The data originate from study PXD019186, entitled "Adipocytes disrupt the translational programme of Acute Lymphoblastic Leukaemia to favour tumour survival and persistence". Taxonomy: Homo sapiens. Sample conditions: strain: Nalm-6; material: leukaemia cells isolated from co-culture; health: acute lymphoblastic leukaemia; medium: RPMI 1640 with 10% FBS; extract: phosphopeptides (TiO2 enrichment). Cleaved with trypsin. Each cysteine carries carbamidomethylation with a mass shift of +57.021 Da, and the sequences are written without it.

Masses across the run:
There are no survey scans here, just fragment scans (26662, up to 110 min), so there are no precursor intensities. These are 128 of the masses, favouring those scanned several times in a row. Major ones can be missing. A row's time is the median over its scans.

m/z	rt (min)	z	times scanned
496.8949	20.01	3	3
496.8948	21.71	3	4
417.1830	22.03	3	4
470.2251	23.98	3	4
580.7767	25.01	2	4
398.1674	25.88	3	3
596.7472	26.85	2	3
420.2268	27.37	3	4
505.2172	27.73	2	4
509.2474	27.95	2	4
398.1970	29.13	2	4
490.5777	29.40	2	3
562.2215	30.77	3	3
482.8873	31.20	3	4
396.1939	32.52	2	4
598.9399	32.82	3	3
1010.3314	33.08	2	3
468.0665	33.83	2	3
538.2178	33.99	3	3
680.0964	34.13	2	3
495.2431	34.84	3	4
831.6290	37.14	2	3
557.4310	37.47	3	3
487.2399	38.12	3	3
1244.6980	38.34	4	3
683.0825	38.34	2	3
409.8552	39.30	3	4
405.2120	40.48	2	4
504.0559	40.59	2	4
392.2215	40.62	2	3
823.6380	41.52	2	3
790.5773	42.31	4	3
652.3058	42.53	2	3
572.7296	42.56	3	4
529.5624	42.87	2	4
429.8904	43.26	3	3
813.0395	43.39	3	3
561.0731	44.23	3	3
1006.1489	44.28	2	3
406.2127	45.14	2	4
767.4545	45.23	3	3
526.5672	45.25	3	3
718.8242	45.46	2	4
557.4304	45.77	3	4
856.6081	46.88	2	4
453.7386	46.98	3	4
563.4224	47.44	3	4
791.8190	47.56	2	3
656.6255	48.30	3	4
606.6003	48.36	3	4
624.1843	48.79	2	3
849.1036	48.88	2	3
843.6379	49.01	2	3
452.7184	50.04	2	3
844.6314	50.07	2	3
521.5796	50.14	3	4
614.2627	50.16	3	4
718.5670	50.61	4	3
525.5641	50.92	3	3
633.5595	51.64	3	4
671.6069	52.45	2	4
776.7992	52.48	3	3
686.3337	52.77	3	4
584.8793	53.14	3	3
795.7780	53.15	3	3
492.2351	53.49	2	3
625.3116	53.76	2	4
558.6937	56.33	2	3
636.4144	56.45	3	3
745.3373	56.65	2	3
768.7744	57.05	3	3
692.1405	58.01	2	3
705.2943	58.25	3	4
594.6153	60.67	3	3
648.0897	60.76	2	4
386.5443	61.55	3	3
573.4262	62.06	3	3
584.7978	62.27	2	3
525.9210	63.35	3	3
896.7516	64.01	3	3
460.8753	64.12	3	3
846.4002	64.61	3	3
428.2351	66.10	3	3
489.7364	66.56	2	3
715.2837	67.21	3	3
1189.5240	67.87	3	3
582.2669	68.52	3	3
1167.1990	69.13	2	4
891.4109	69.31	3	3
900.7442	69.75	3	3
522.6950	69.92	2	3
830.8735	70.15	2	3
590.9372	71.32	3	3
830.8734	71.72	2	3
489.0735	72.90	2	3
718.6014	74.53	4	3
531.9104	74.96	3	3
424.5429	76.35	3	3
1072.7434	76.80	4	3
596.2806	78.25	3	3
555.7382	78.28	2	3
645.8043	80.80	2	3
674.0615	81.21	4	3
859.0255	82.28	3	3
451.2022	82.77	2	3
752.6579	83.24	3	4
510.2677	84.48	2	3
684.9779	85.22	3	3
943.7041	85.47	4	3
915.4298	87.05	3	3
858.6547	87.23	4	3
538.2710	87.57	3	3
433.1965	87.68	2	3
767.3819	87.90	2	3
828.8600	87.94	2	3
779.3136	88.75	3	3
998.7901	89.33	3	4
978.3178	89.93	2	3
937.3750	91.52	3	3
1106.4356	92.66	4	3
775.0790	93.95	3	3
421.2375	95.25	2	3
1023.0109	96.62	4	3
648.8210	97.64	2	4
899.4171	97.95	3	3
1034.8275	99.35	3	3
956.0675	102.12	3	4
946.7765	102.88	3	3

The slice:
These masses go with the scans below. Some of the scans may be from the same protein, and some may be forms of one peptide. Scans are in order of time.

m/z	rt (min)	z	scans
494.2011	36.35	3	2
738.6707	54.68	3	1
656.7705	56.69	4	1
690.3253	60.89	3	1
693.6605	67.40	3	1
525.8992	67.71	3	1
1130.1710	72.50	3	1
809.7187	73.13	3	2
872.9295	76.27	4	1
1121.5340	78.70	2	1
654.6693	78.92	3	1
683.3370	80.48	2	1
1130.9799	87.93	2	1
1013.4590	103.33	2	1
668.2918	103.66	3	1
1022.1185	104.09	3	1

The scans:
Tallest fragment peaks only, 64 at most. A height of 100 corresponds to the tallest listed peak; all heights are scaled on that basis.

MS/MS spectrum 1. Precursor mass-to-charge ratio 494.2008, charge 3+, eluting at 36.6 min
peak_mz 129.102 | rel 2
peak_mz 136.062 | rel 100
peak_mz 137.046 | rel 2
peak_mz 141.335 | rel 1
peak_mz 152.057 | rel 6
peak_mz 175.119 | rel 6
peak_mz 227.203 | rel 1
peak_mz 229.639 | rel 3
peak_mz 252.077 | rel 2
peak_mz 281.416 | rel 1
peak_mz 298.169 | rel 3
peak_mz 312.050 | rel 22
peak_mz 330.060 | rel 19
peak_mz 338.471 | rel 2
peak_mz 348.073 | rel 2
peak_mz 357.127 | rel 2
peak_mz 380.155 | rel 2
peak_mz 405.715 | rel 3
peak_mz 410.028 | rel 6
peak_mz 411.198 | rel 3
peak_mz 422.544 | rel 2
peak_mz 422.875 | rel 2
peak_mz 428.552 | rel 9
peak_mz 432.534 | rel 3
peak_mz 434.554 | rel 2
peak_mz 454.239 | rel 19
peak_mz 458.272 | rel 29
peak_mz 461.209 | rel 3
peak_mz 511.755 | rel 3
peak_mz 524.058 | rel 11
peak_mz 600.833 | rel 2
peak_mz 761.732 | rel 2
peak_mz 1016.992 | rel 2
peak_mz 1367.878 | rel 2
Leading candidate: SGS(ph)M(ox)DPSGAHPSVR [low, 50%]; alternatively S(ph)GSM(ox)DPSGAHPSVR [low, 40%]
The site of the modification is ambiguous.
Matched peaks, taking the likeliest candidate: 175.119 y1; 458.272 y4; 229.639 y4 2+; 298.169 y5 2+; 405.715 y8 2+; 454.239 y9 2+; 511.755 y10 2+

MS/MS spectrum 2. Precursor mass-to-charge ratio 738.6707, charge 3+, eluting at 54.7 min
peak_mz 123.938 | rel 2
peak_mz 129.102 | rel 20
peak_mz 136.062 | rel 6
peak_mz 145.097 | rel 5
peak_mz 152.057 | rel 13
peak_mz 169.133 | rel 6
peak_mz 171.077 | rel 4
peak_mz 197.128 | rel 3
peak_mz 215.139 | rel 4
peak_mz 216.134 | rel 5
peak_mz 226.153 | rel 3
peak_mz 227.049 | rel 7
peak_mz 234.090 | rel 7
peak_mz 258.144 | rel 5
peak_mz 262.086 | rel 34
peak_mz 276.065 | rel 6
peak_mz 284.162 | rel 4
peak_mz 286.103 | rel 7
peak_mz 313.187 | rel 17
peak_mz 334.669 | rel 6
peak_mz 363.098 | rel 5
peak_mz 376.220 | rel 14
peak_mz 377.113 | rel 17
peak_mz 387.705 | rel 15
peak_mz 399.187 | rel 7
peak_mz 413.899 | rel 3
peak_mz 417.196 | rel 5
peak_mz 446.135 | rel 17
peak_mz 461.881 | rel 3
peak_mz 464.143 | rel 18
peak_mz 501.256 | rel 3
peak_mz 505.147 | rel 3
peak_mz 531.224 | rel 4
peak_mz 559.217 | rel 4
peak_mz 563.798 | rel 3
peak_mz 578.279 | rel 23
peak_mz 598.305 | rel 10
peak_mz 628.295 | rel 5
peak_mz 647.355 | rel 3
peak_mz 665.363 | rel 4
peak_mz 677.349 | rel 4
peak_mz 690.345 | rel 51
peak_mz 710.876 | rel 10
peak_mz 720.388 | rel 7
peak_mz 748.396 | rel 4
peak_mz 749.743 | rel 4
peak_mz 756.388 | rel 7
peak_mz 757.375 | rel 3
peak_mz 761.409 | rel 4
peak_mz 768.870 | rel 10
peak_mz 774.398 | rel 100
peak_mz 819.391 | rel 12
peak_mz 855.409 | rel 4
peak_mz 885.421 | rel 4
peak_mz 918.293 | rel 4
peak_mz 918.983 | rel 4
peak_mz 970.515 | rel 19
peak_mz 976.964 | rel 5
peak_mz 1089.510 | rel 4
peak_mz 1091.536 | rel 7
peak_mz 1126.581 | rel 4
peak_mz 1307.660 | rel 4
Leading candidate: TCDSITPSKSS(ph)PVPVSDTQK [medium, 80%]; alternatively TCDSITPSKS(ph)SPVPVSDTQK [very low, 15%]
The site of the modification is ambiguous.
Matched peaks, taking the likeliest candidate: 376.220 y3; 578.279 y5; 677.349 y6; 774.398 y7; 387.705 y7 2+; 970.515 y9; 768.870 y14 2+; 819.391 y15 2+; 976.964 y18 2+; 262.086 b2; 377.113 b3; 464.143 b4; 129.102 y1-H2O; 258.144 y2-NH3; 756.388 y7-H2O; 757.375 y7-NH3; 1126.581 y11-H3PO4; 563.798 y11-H3PO4 2+; 446.135 b4-H2O; 559.217 b5-H2O; 234.090 a2; 169.133 internal-PV-CO; 197.128 internal-PV; 215.139 internal-IT; 216.134 internal-SK; 276.065 internal-CD; 284.162 internal-PVS; 313.187 internal-PSK; 363.098 internal-CDS; 399.187 internal-PVSD; 417.196 internal-DSIT; 628.295 internal-PVSDTQ

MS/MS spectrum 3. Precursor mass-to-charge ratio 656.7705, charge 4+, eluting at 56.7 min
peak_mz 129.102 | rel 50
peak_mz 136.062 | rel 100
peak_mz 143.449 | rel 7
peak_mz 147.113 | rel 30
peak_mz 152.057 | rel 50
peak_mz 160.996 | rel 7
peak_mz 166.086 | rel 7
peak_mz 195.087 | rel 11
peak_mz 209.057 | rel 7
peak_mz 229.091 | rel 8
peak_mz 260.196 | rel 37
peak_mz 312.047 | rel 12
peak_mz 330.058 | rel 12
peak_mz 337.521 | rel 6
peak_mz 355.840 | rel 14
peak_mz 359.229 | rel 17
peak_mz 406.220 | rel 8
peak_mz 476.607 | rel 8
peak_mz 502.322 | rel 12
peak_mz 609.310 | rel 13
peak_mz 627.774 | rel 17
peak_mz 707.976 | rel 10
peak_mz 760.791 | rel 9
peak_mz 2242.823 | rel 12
Leading candidate: no confident match

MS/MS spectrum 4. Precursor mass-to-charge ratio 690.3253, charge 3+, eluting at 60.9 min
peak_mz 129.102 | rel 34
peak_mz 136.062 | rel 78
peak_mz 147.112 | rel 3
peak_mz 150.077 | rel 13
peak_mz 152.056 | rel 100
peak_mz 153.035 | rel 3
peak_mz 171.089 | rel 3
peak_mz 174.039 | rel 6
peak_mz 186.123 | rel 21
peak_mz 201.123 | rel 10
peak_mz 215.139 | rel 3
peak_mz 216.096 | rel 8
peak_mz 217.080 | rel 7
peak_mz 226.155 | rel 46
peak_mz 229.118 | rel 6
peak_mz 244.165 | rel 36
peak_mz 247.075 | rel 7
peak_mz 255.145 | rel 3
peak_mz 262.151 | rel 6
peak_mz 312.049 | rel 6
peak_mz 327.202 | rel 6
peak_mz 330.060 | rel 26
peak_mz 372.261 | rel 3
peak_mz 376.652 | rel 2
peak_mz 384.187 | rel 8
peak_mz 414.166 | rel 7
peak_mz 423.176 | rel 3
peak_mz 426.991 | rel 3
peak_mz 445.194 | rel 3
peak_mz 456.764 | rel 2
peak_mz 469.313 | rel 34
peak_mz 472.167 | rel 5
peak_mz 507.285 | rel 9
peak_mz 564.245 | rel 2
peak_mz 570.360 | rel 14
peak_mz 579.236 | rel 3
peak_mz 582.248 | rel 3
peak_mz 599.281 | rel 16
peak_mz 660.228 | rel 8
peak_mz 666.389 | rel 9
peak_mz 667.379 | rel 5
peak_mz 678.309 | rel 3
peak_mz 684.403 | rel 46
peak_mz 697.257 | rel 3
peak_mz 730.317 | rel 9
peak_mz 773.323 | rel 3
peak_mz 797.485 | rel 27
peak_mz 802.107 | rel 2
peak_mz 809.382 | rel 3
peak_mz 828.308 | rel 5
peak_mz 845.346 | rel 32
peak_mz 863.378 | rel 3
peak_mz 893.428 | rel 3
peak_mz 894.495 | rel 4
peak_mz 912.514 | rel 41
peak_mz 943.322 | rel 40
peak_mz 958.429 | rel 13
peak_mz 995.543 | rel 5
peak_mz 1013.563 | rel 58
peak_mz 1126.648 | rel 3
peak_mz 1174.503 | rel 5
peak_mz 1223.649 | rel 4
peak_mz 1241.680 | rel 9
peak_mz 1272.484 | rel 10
Leading candidate: GKS(ph)ESQMDITDINTPKPK [medium, 80%]; alternatively GKSES(ph)QMDITDINTPKPK [very low, 20%]
The site of the modification is ambiguous.
Matched peaks, taking the likeliest candidate: 147.112 y1; 244.165 y2; 372.261 y3; 469.313 y4; 570.360 y5; 684.403 y6; 797.485 y7; 912.514 y8; 456.764 y8 2+; 1013.563 y9; 507.285 y9 2+; 1126.648 y10; 1241.680 y11; 186.123 b2; 697.257 b6; 943.322 b8; 472.167 b8 2+; 579.236 b10 2+; 1272.484 b11; 129.102 y1-H2O; 226.155 y2-H2O; 666.389 y6-H2O; 667.379 y6-NH3; 894.495 y8-H2O; 995.543 y9-H2O; 1223.649 y11-H2O; 893.428 y16-H3PO4 2+; 255.145 b3-H3PO4; 384.187 b4-H3PO4; 599.281 b6-H3PO4; 730.317 b7-H3PO4; 845.346 b8-H3PO4; 423.176 b8-H3PO4 2+; 958.429 b9-H3PO4; 1174.503 b11-H3PO4; 201.123 internal-DI-CO; 215.139 internal-IT; 216.096 internal-SQ; 217.080 internal-ES; 229.118 internal-DI; 247.075 internal-MD; 327.202 internal-TPK; 445.194 internal-DITD

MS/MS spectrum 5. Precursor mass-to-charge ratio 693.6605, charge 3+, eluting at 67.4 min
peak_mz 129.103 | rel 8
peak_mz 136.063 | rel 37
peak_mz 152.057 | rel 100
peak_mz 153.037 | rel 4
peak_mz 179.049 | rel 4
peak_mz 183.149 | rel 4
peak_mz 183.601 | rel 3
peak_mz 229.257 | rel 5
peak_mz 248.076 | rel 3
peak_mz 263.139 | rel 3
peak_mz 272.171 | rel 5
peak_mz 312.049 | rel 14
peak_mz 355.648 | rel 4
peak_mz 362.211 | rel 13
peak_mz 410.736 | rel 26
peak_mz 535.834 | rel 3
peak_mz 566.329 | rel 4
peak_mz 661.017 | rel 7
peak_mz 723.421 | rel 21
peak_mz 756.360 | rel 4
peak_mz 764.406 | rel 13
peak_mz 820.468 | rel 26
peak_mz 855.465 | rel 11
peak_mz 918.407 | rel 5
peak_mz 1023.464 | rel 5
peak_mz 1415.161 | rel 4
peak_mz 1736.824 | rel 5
Leading candidate: S(ph)NGSLHTLACHPPLSPGPR at M+1 [very low, 35%]; alternatively SNGS(ph)LHTLACHPPLSPGPR at M+1 [very low, 15%]; alternatively SNGSLHT(ph)LACHPPLSPGPR at M+1 [very low, 10%]; alternatively another sequence or form [low, 40%]
The site of the modification is ambiguous.
Matched peaks, taking the likeliest candidate: 272.171 y2; 723.421 y7; 362.211 y7 2+; 820.468 y8; 410.736 y8 2+; 1023.464 b10-H3PO4

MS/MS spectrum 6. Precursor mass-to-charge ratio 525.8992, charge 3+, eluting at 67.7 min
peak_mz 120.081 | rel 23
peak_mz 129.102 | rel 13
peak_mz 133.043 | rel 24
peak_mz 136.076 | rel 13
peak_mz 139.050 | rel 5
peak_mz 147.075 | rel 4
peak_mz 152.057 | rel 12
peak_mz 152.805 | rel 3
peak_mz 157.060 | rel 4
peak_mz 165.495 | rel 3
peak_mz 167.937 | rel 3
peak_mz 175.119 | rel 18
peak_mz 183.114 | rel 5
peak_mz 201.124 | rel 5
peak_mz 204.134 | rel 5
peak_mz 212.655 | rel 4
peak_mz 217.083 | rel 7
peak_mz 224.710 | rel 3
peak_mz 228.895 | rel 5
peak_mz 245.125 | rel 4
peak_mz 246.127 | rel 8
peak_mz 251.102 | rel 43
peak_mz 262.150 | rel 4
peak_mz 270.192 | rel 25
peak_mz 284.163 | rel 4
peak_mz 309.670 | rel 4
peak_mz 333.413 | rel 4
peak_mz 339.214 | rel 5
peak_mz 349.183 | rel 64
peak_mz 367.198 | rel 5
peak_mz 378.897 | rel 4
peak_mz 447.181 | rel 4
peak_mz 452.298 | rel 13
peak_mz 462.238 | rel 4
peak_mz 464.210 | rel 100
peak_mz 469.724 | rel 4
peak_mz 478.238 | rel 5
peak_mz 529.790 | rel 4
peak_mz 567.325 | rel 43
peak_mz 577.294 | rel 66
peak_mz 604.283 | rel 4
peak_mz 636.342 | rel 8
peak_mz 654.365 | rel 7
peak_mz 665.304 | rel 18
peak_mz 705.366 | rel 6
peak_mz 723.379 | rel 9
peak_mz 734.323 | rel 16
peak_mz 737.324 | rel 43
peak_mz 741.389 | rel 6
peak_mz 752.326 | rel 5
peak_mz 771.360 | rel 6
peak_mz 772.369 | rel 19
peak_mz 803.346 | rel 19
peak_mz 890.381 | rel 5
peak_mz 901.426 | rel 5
Leading candidate: RLS(ph)LDSSCLDSSR [high, 99%]
Matched peaks: 175.119 y1; 262.150 y2; 349.183 y3; 464.210 y4; 577.294 y5; 737.324 y6; 270.192 b2; 665.304 b5; 752.326 b6; 245.125 y2-NH3; 447.181 y4-NH3; 339.214 b3-H3PO4; 452.298 b4-H3PO4; 567.325 b5-H3PO4; 284.163 b5-H3PO4 2+; 734.323 b6-H2O; 741.389 b7-H3PO4; 901.426 b8-H3PO4; 133.043 imm. C(cam)

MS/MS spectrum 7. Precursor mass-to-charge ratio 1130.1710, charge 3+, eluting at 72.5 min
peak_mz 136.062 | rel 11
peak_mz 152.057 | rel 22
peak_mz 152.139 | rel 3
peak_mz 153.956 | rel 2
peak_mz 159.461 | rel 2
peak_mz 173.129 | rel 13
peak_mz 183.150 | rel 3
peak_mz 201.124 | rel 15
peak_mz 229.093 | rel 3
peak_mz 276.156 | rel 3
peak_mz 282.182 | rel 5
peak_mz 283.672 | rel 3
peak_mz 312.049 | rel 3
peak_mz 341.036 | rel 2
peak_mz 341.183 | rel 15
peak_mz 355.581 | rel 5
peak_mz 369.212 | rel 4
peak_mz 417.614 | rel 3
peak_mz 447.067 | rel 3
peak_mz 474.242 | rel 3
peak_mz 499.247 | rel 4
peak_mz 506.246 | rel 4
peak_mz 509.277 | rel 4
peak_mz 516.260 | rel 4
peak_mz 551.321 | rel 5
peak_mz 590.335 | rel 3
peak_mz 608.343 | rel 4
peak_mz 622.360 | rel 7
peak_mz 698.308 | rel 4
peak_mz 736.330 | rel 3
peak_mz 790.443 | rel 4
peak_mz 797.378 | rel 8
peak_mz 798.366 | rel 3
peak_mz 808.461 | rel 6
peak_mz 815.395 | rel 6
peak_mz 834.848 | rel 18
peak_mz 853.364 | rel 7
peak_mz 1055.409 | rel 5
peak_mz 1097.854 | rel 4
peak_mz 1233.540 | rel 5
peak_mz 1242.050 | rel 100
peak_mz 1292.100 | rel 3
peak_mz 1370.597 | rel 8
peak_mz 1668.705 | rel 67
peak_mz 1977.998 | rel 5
Leading candidate: TVGT(ph)PIASVPGSTNTGTVPGSEKDSDSMETEEK [fairly high, 85%]; alternatively another sequence or form [very low, 15%]
Matched peaks: 276.156 y2; 506.246 y4; 853.364 y7; 1055.409 y9; 1668.705 y15; 834.848 y15 2+; 1242.050 y24 2+; 1370.597 y27 2+; 201.124 b2; 1233.540 y24-NH3 2+; 341.183 b4-H3PO4; 551.321 b6-H3PO4; 622.360 b7-H3PO4; 808.461 b9-H3PO4; 173.129 a2; 282.182 internal-PIA; 369.212 internal-PIAS

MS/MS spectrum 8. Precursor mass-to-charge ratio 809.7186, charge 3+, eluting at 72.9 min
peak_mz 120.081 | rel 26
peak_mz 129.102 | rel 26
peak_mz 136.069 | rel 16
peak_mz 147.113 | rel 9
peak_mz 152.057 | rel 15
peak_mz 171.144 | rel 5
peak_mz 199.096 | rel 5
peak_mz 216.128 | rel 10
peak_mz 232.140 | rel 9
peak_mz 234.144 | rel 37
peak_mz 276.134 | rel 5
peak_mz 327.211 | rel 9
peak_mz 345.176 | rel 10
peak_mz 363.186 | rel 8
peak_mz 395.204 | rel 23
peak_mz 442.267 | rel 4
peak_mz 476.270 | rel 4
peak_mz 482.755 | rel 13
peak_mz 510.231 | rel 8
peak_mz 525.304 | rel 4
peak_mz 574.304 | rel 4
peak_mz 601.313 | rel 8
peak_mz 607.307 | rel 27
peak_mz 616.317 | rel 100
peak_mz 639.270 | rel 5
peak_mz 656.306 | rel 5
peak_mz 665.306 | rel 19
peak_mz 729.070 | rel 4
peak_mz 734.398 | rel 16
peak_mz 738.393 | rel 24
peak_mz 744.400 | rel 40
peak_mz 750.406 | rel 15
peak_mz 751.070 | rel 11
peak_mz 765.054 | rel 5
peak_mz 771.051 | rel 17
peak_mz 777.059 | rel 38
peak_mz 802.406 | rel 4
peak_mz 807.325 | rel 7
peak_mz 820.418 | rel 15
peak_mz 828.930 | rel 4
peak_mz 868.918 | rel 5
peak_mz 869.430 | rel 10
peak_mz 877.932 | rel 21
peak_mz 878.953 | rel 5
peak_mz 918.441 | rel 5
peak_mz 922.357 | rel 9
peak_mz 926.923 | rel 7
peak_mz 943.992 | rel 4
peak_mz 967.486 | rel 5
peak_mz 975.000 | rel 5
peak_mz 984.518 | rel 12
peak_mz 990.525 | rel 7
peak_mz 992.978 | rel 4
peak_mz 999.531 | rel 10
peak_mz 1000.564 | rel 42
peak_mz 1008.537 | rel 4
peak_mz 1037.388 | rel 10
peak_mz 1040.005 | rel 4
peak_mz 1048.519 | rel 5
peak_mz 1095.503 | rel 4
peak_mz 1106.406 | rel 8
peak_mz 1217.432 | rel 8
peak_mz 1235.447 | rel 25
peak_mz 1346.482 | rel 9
Leading candidate: GRLPNNS(ph)SRPST(ph)PTINVLESK [very low, 35%]; alternatively GRLPNNSS(ph)RPST(ph)PTINVLESK [very low, 35%]; alternatively GRLPNNS(ph)SRPS(ph)TPTINVLESK [very low, 10%]; alternatively GRLPNNSS(ph)RPS(ph)TPTINVLESK [very low, 10%]; alternatively another sequence or form [very low, 10%]
The site of the modification is ambiguous.
Matched peaks, taking the likeliest candidate: 147.113 y1; 234.144 y2; 363.186 y3; 476.270 y4; 1000.564 y9; 327.211 b3; 129.102 y1-H2O; 345.176 y3-H2O; 482.755 b9-H3PO4 2+; 665.306 b12-H3PO4 2+; 1048.519 b19-H3PO4 2+; 777.059 p-H3PO4 3+; 525.304 internal-PTINV

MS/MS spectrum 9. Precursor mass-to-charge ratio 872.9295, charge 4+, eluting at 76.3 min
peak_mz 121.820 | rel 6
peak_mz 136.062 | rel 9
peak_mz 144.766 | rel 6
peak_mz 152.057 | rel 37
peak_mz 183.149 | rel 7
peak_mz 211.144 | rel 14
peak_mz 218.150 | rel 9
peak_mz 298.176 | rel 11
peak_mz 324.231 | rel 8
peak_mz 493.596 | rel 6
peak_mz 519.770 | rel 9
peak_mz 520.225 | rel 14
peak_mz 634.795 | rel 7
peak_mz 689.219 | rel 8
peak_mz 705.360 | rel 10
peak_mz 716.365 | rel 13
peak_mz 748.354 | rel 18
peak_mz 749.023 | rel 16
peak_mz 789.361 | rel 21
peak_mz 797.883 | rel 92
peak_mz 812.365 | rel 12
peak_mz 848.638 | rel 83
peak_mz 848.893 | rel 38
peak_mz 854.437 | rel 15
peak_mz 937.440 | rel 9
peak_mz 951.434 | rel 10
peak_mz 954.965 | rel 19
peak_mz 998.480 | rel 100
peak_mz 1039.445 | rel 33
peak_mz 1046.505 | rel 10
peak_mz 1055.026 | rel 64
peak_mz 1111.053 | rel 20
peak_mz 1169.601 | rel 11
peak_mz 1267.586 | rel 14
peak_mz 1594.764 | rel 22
Leading candidate: KLSNSSSSVS(ph)PLILSSNLPVNNKTEHNNNDAK [very low, 25%]; alternatively KLSNSSSS(ph)VSPLILSSNLPVNNKTEHNNNDAK [very low, 15%]; alternatively KLSNS(ph)SSSVSPLILSSNLPVNNKTEHNNNDAK [very low, 15%]; alternatively KLSNSS(ph)SSVSPLILSSNLPVNNKTEHNNNDAK [very low, 10%]; alternatively another sequence or form [very low, 35%]
The site of the modification is ambiguous.
Matched peaks, taking the likeliest candidate: 218.150 y2; 812.365 y7; 1594.764 y14; 797.883 y14 2+; 854.437 y15 2+; 954.965 y17 2+; 998.480 y18 2+; 1055.026 y19 2+; 1267.586 b12; 789.361 y14-NH3 2+; 1046.505 y19-NH3 2+; 1039.445 b10-H2O; 520.225 b10-H2O 2+; 183.149 internal-PL-CO; 211.144 internal-PL; 324.231 internal-PLI

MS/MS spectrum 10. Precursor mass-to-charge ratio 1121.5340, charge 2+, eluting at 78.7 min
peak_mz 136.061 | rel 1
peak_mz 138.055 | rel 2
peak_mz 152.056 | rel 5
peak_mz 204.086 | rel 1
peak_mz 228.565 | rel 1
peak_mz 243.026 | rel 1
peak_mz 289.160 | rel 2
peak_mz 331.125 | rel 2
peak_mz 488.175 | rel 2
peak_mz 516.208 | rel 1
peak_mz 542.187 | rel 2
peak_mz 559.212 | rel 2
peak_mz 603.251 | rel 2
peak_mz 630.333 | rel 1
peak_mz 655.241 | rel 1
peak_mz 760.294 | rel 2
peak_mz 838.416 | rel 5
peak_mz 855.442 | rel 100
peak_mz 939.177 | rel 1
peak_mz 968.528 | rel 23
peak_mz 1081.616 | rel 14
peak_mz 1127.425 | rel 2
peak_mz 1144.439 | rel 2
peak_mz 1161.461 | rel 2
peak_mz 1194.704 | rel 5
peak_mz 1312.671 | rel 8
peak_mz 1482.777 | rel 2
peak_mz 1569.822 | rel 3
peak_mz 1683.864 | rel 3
Leading candidate: none found

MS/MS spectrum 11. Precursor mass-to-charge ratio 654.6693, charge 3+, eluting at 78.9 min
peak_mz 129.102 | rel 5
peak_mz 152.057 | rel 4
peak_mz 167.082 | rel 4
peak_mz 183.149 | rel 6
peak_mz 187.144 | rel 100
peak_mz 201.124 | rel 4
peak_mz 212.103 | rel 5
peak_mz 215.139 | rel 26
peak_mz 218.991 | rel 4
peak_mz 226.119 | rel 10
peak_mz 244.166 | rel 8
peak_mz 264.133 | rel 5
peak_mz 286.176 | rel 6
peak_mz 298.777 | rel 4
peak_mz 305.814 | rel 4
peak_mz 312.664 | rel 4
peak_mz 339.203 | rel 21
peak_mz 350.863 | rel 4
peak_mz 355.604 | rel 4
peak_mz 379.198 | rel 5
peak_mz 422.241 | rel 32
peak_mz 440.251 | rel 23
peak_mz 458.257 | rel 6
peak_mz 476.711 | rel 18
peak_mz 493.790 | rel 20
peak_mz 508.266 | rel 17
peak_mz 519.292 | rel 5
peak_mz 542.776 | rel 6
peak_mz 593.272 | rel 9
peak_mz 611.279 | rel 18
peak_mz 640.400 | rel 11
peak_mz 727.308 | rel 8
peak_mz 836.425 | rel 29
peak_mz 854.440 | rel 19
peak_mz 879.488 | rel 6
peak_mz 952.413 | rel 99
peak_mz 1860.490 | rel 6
Leading candidate: TIAATPIQTLPQSQST(ph)PK [low, 50%]; alternatively TIAATPIQTLPQSQS(ph)TPK [very low, 25%]; alternatively TIAATPIQTLPQS(ph)QSTPK [very low, 15%]
The site of the modification is ambiguous.
Matched peaks, taking the likeliest candidate: 244.166 y2; 727.308 y6; 952.413 y8; 476.711 y8 2+; 215.139 b2; 286.176 b3; 458.257 b5; 129.102 y1-H2O; 379.198 y7-H3PO4 2+; 854.440 y8-H3PO4; 339.203 b4-H2O; 440.251 b5-H2O; 879.488 b9-H2O; 187.144 a2; 226.119 internal-PQ

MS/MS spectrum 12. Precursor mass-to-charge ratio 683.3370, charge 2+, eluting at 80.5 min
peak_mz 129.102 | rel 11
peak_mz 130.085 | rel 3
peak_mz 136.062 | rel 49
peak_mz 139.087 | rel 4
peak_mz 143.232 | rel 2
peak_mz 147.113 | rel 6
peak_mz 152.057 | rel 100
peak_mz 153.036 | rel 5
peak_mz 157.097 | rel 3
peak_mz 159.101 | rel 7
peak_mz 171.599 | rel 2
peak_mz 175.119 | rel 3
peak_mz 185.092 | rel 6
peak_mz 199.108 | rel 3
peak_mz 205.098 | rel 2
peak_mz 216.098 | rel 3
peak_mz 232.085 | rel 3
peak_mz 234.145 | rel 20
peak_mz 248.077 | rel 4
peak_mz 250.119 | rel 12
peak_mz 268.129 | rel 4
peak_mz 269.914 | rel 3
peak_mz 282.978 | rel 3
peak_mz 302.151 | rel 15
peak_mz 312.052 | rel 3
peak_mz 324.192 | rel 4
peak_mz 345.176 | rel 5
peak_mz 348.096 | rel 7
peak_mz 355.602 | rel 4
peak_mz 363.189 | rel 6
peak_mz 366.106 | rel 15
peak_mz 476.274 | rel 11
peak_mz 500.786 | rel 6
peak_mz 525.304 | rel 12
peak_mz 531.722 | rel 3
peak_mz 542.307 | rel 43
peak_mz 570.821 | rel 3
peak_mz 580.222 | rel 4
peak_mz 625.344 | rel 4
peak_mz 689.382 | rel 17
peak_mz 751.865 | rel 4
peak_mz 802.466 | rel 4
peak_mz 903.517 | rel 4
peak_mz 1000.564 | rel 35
Leading candidate: PST(ph)PTINVLESK [high, 98%]
Matched peaks: 147.113 y1; 234.145 y2; 363.189 y3; 476.274 y4; 689.382 y6; 802.466 y7; 903.517 y8; 1000.564 y9; 500.786 y9 2+; 185.092 b2; 366.106 b3; 129.102 y1-H2O; 130.085 y1-NH3; 345.176 y3-H2O; 542.307 y10-H3PO4 2+; 268.129 b3-H3PO4; 348.096 b3-H2O; 157.097 a2; 199.108 internal-PT; 525.304 internal-PTINV

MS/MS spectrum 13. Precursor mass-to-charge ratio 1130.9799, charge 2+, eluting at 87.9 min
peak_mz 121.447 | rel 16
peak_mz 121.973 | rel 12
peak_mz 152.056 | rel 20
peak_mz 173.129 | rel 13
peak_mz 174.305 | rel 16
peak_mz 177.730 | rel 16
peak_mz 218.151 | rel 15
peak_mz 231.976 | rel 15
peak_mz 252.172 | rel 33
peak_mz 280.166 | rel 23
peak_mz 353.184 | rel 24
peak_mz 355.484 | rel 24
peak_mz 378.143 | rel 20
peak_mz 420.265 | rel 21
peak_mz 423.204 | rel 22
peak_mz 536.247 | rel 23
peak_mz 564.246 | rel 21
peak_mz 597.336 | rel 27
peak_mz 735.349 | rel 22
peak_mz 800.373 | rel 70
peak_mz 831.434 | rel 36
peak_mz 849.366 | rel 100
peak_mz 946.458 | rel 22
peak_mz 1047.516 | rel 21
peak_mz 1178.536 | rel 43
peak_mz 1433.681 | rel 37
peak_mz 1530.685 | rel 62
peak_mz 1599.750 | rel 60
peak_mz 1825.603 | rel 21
Leading candidate: VSS(ph)PLPS(ph)PSAMTDAANSQAAAK [medium, 70%]; alternatively VS(ph)SPLPS(ph)PSAMTDAANSQAAAK [very low, 20%]
The site of the modification is ambiguous.
Matched peaks, taking the likeliest candidate: 218.151 y2; 831.434 y9; 946.458 y10; 1047.516 y11; 1178.536 y12; 1433.681 y15; 849.366 y17 2+; 564.246 b5; 1599.750 y17-H3PO4; 800.373 y17-H3PO4 2+; 353.184 b4-H3PO4; 536.247 a5; 378.143 internal-S(ph)PL

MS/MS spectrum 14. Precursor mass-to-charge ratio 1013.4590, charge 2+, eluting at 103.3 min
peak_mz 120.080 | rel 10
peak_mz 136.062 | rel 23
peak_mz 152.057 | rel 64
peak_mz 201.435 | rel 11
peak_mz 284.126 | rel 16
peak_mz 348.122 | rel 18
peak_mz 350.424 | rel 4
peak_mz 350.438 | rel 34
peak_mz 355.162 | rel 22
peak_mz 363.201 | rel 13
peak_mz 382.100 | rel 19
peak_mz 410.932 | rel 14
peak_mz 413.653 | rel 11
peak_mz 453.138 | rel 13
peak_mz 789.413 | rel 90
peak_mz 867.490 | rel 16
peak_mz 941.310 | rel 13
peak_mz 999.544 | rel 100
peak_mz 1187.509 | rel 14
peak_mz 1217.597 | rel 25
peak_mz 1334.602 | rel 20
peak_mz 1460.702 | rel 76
Leading candidate: S(ph)VDAIGGESMPIPTIDTSR [fairly high, 90%]
Matched peaks: 363.201 y3; 789.413 y7; 999.544 y9; 1217.597 y11; 1460.702 y14; 382.100 b3; 453.138 b4; 284.126 b3-H3PO4; 355.162 b4-H3PO4; 348.122 internal-ESM

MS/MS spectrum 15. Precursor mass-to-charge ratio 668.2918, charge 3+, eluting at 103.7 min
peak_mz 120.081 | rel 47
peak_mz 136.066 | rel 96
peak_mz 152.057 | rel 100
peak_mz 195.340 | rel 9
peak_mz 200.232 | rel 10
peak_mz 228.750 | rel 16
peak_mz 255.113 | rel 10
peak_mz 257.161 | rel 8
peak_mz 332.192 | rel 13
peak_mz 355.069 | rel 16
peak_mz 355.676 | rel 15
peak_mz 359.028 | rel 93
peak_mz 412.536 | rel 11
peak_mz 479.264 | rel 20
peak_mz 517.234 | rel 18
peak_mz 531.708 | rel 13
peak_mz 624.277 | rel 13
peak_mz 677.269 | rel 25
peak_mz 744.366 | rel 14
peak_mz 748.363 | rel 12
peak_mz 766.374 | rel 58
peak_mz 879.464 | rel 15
Leading candidate: YAS(ph)NVCFTTLGTEFGQK [fairly high, 85%]; alternatively another sequence or form [very low, 15%]
Matched peaks: 332.192 y3; 479.264 y4; 766.374 y7; 879.464 y8; 744.366 y13 2+; 257.161 y2-H2O; 748.363 y7-H2O; 517.234 b5-H3PO4; 677.269 b6-H3PO4; 120.081 imm. F

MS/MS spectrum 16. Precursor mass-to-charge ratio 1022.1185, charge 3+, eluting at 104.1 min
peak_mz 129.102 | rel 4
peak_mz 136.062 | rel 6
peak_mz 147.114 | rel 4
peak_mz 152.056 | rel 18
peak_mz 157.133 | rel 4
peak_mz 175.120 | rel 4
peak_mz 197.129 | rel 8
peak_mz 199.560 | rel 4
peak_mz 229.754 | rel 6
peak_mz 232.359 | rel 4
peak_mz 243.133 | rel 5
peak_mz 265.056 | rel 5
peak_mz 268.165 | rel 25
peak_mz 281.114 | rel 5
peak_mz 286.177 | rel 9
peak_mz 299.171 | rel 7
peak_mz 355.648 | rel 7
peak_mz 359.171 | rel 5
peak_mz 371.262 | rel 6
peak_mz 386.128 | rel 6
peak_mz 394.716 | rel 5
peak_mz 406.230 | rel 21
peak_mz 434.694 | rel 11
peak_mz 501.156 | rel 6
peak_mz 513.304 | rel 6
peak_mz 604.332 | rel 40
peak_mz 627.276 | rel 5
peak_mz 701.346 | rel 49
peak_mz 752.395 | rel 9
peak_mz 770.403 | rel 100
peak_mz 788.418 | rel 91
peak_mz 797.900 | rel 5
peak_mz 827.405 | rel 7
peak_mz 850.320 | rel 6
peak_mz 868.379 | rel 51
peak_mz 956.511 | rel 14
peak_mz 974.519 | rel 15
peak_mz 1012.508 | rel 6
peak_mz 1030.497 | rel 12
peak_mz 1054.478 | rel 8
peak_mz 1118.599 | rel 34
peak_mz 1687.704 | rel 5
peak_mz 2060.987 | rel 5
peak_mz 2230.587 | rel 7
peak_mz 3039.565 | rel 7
Leading candidate: LTALNDSSLDLSMDSDNSMSVPS(ph)PTSATK [medium, 75%]; alternatively another sequence or form [very low, 25%]
Matched peaks: 147.114 y1; 406.230 y4; 604.332 y6; 868.379 y8; 434.694 y8 2+; 1054.478 y10; 286.177 b3; 513.304 b5; 1030.497 b10; 129.102 y1-H2O; 770.403 y8-H3PO4; 956.511 y10-H3PO4; 197.129 b2-H2O; 268.165 b3-H2O; 1012.508 b10-H2O; 265.056 internal-PS(ph); 299.171 internal-ALN

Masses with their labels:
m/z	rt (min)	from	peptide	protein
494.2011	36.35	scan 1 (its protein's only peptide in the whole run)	SGS(ph)M(ox)DPSGAHPSVR (site uncertain)	KHDRBS1 (rests on one peptide)
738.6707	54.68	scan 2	TCDSITPSKSS(ph)PVPVSDTQK (site uncertain)	NOL8
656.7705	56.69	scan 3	unknown	-
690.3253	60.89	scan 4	GKS(ph)ESQMDITDINTPKPK (site uncertain)	MME
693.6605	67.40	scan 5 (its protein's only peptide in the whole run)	S(ph)NGSLHTLACHPPLSPGPR at M+1 (only a guess)	N4BP3, if the peptide is right (rests on one peptide)
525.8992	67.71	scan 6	RLS(ph)LDSSCLDSSR	PAPOLG
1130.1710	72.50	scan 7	TVGT(ph)PIASVPGSTNTGTVPGSEKDSDSMETEEK	PSMD1
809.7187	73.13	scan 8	GRLPNNS(ph)SRPST(ph)PTINVLESK (site uncertain)	EZH2
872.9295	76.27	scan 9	KLSNSSSSVS(ph)PLILSSNLPVNNKTEHNNNDAK (only a guess)	C2orf49, if the peptide is right
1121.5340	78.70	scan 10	unknown	-
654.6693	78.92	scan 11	TIAATPIQTLPQSQST(ph)PK (site uncertain)	POU2F1
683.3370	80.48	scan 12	PST(ph)PTINVLESK	EZH2
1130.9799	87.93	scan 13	VSS(ph)PLPS(ph)PSAMTDAANSQAAAK (site uncertain)	GATAD2B
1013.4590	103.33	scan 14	S(ph)VDAIGGESMPIPTIDTSR	PAPOLG
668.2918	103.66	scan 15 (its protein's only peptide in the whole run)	YAS(ph)NVCFTTLGTEFGQK	SACS (rests on one peptide)
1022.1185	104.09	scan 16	LTALNDSSLDLSMDSDNSMSVPS(ph)PTSATK (uncertain)	PAPOLA, if the peptide is right

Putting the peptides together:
- Scans 6 and 14: 2 peptides of Poly(A) polymerase gamma (PAPOLG, Q9BWT3). These scans cover residues 523-535 and 684-702 of its 736 residues.
- Scans 8 and 12: 2 peptides of Histone-lysine N-methyltransferase EZH2 (EZH2, Q15910). These scans cover residues 356-376 of its 746 residues.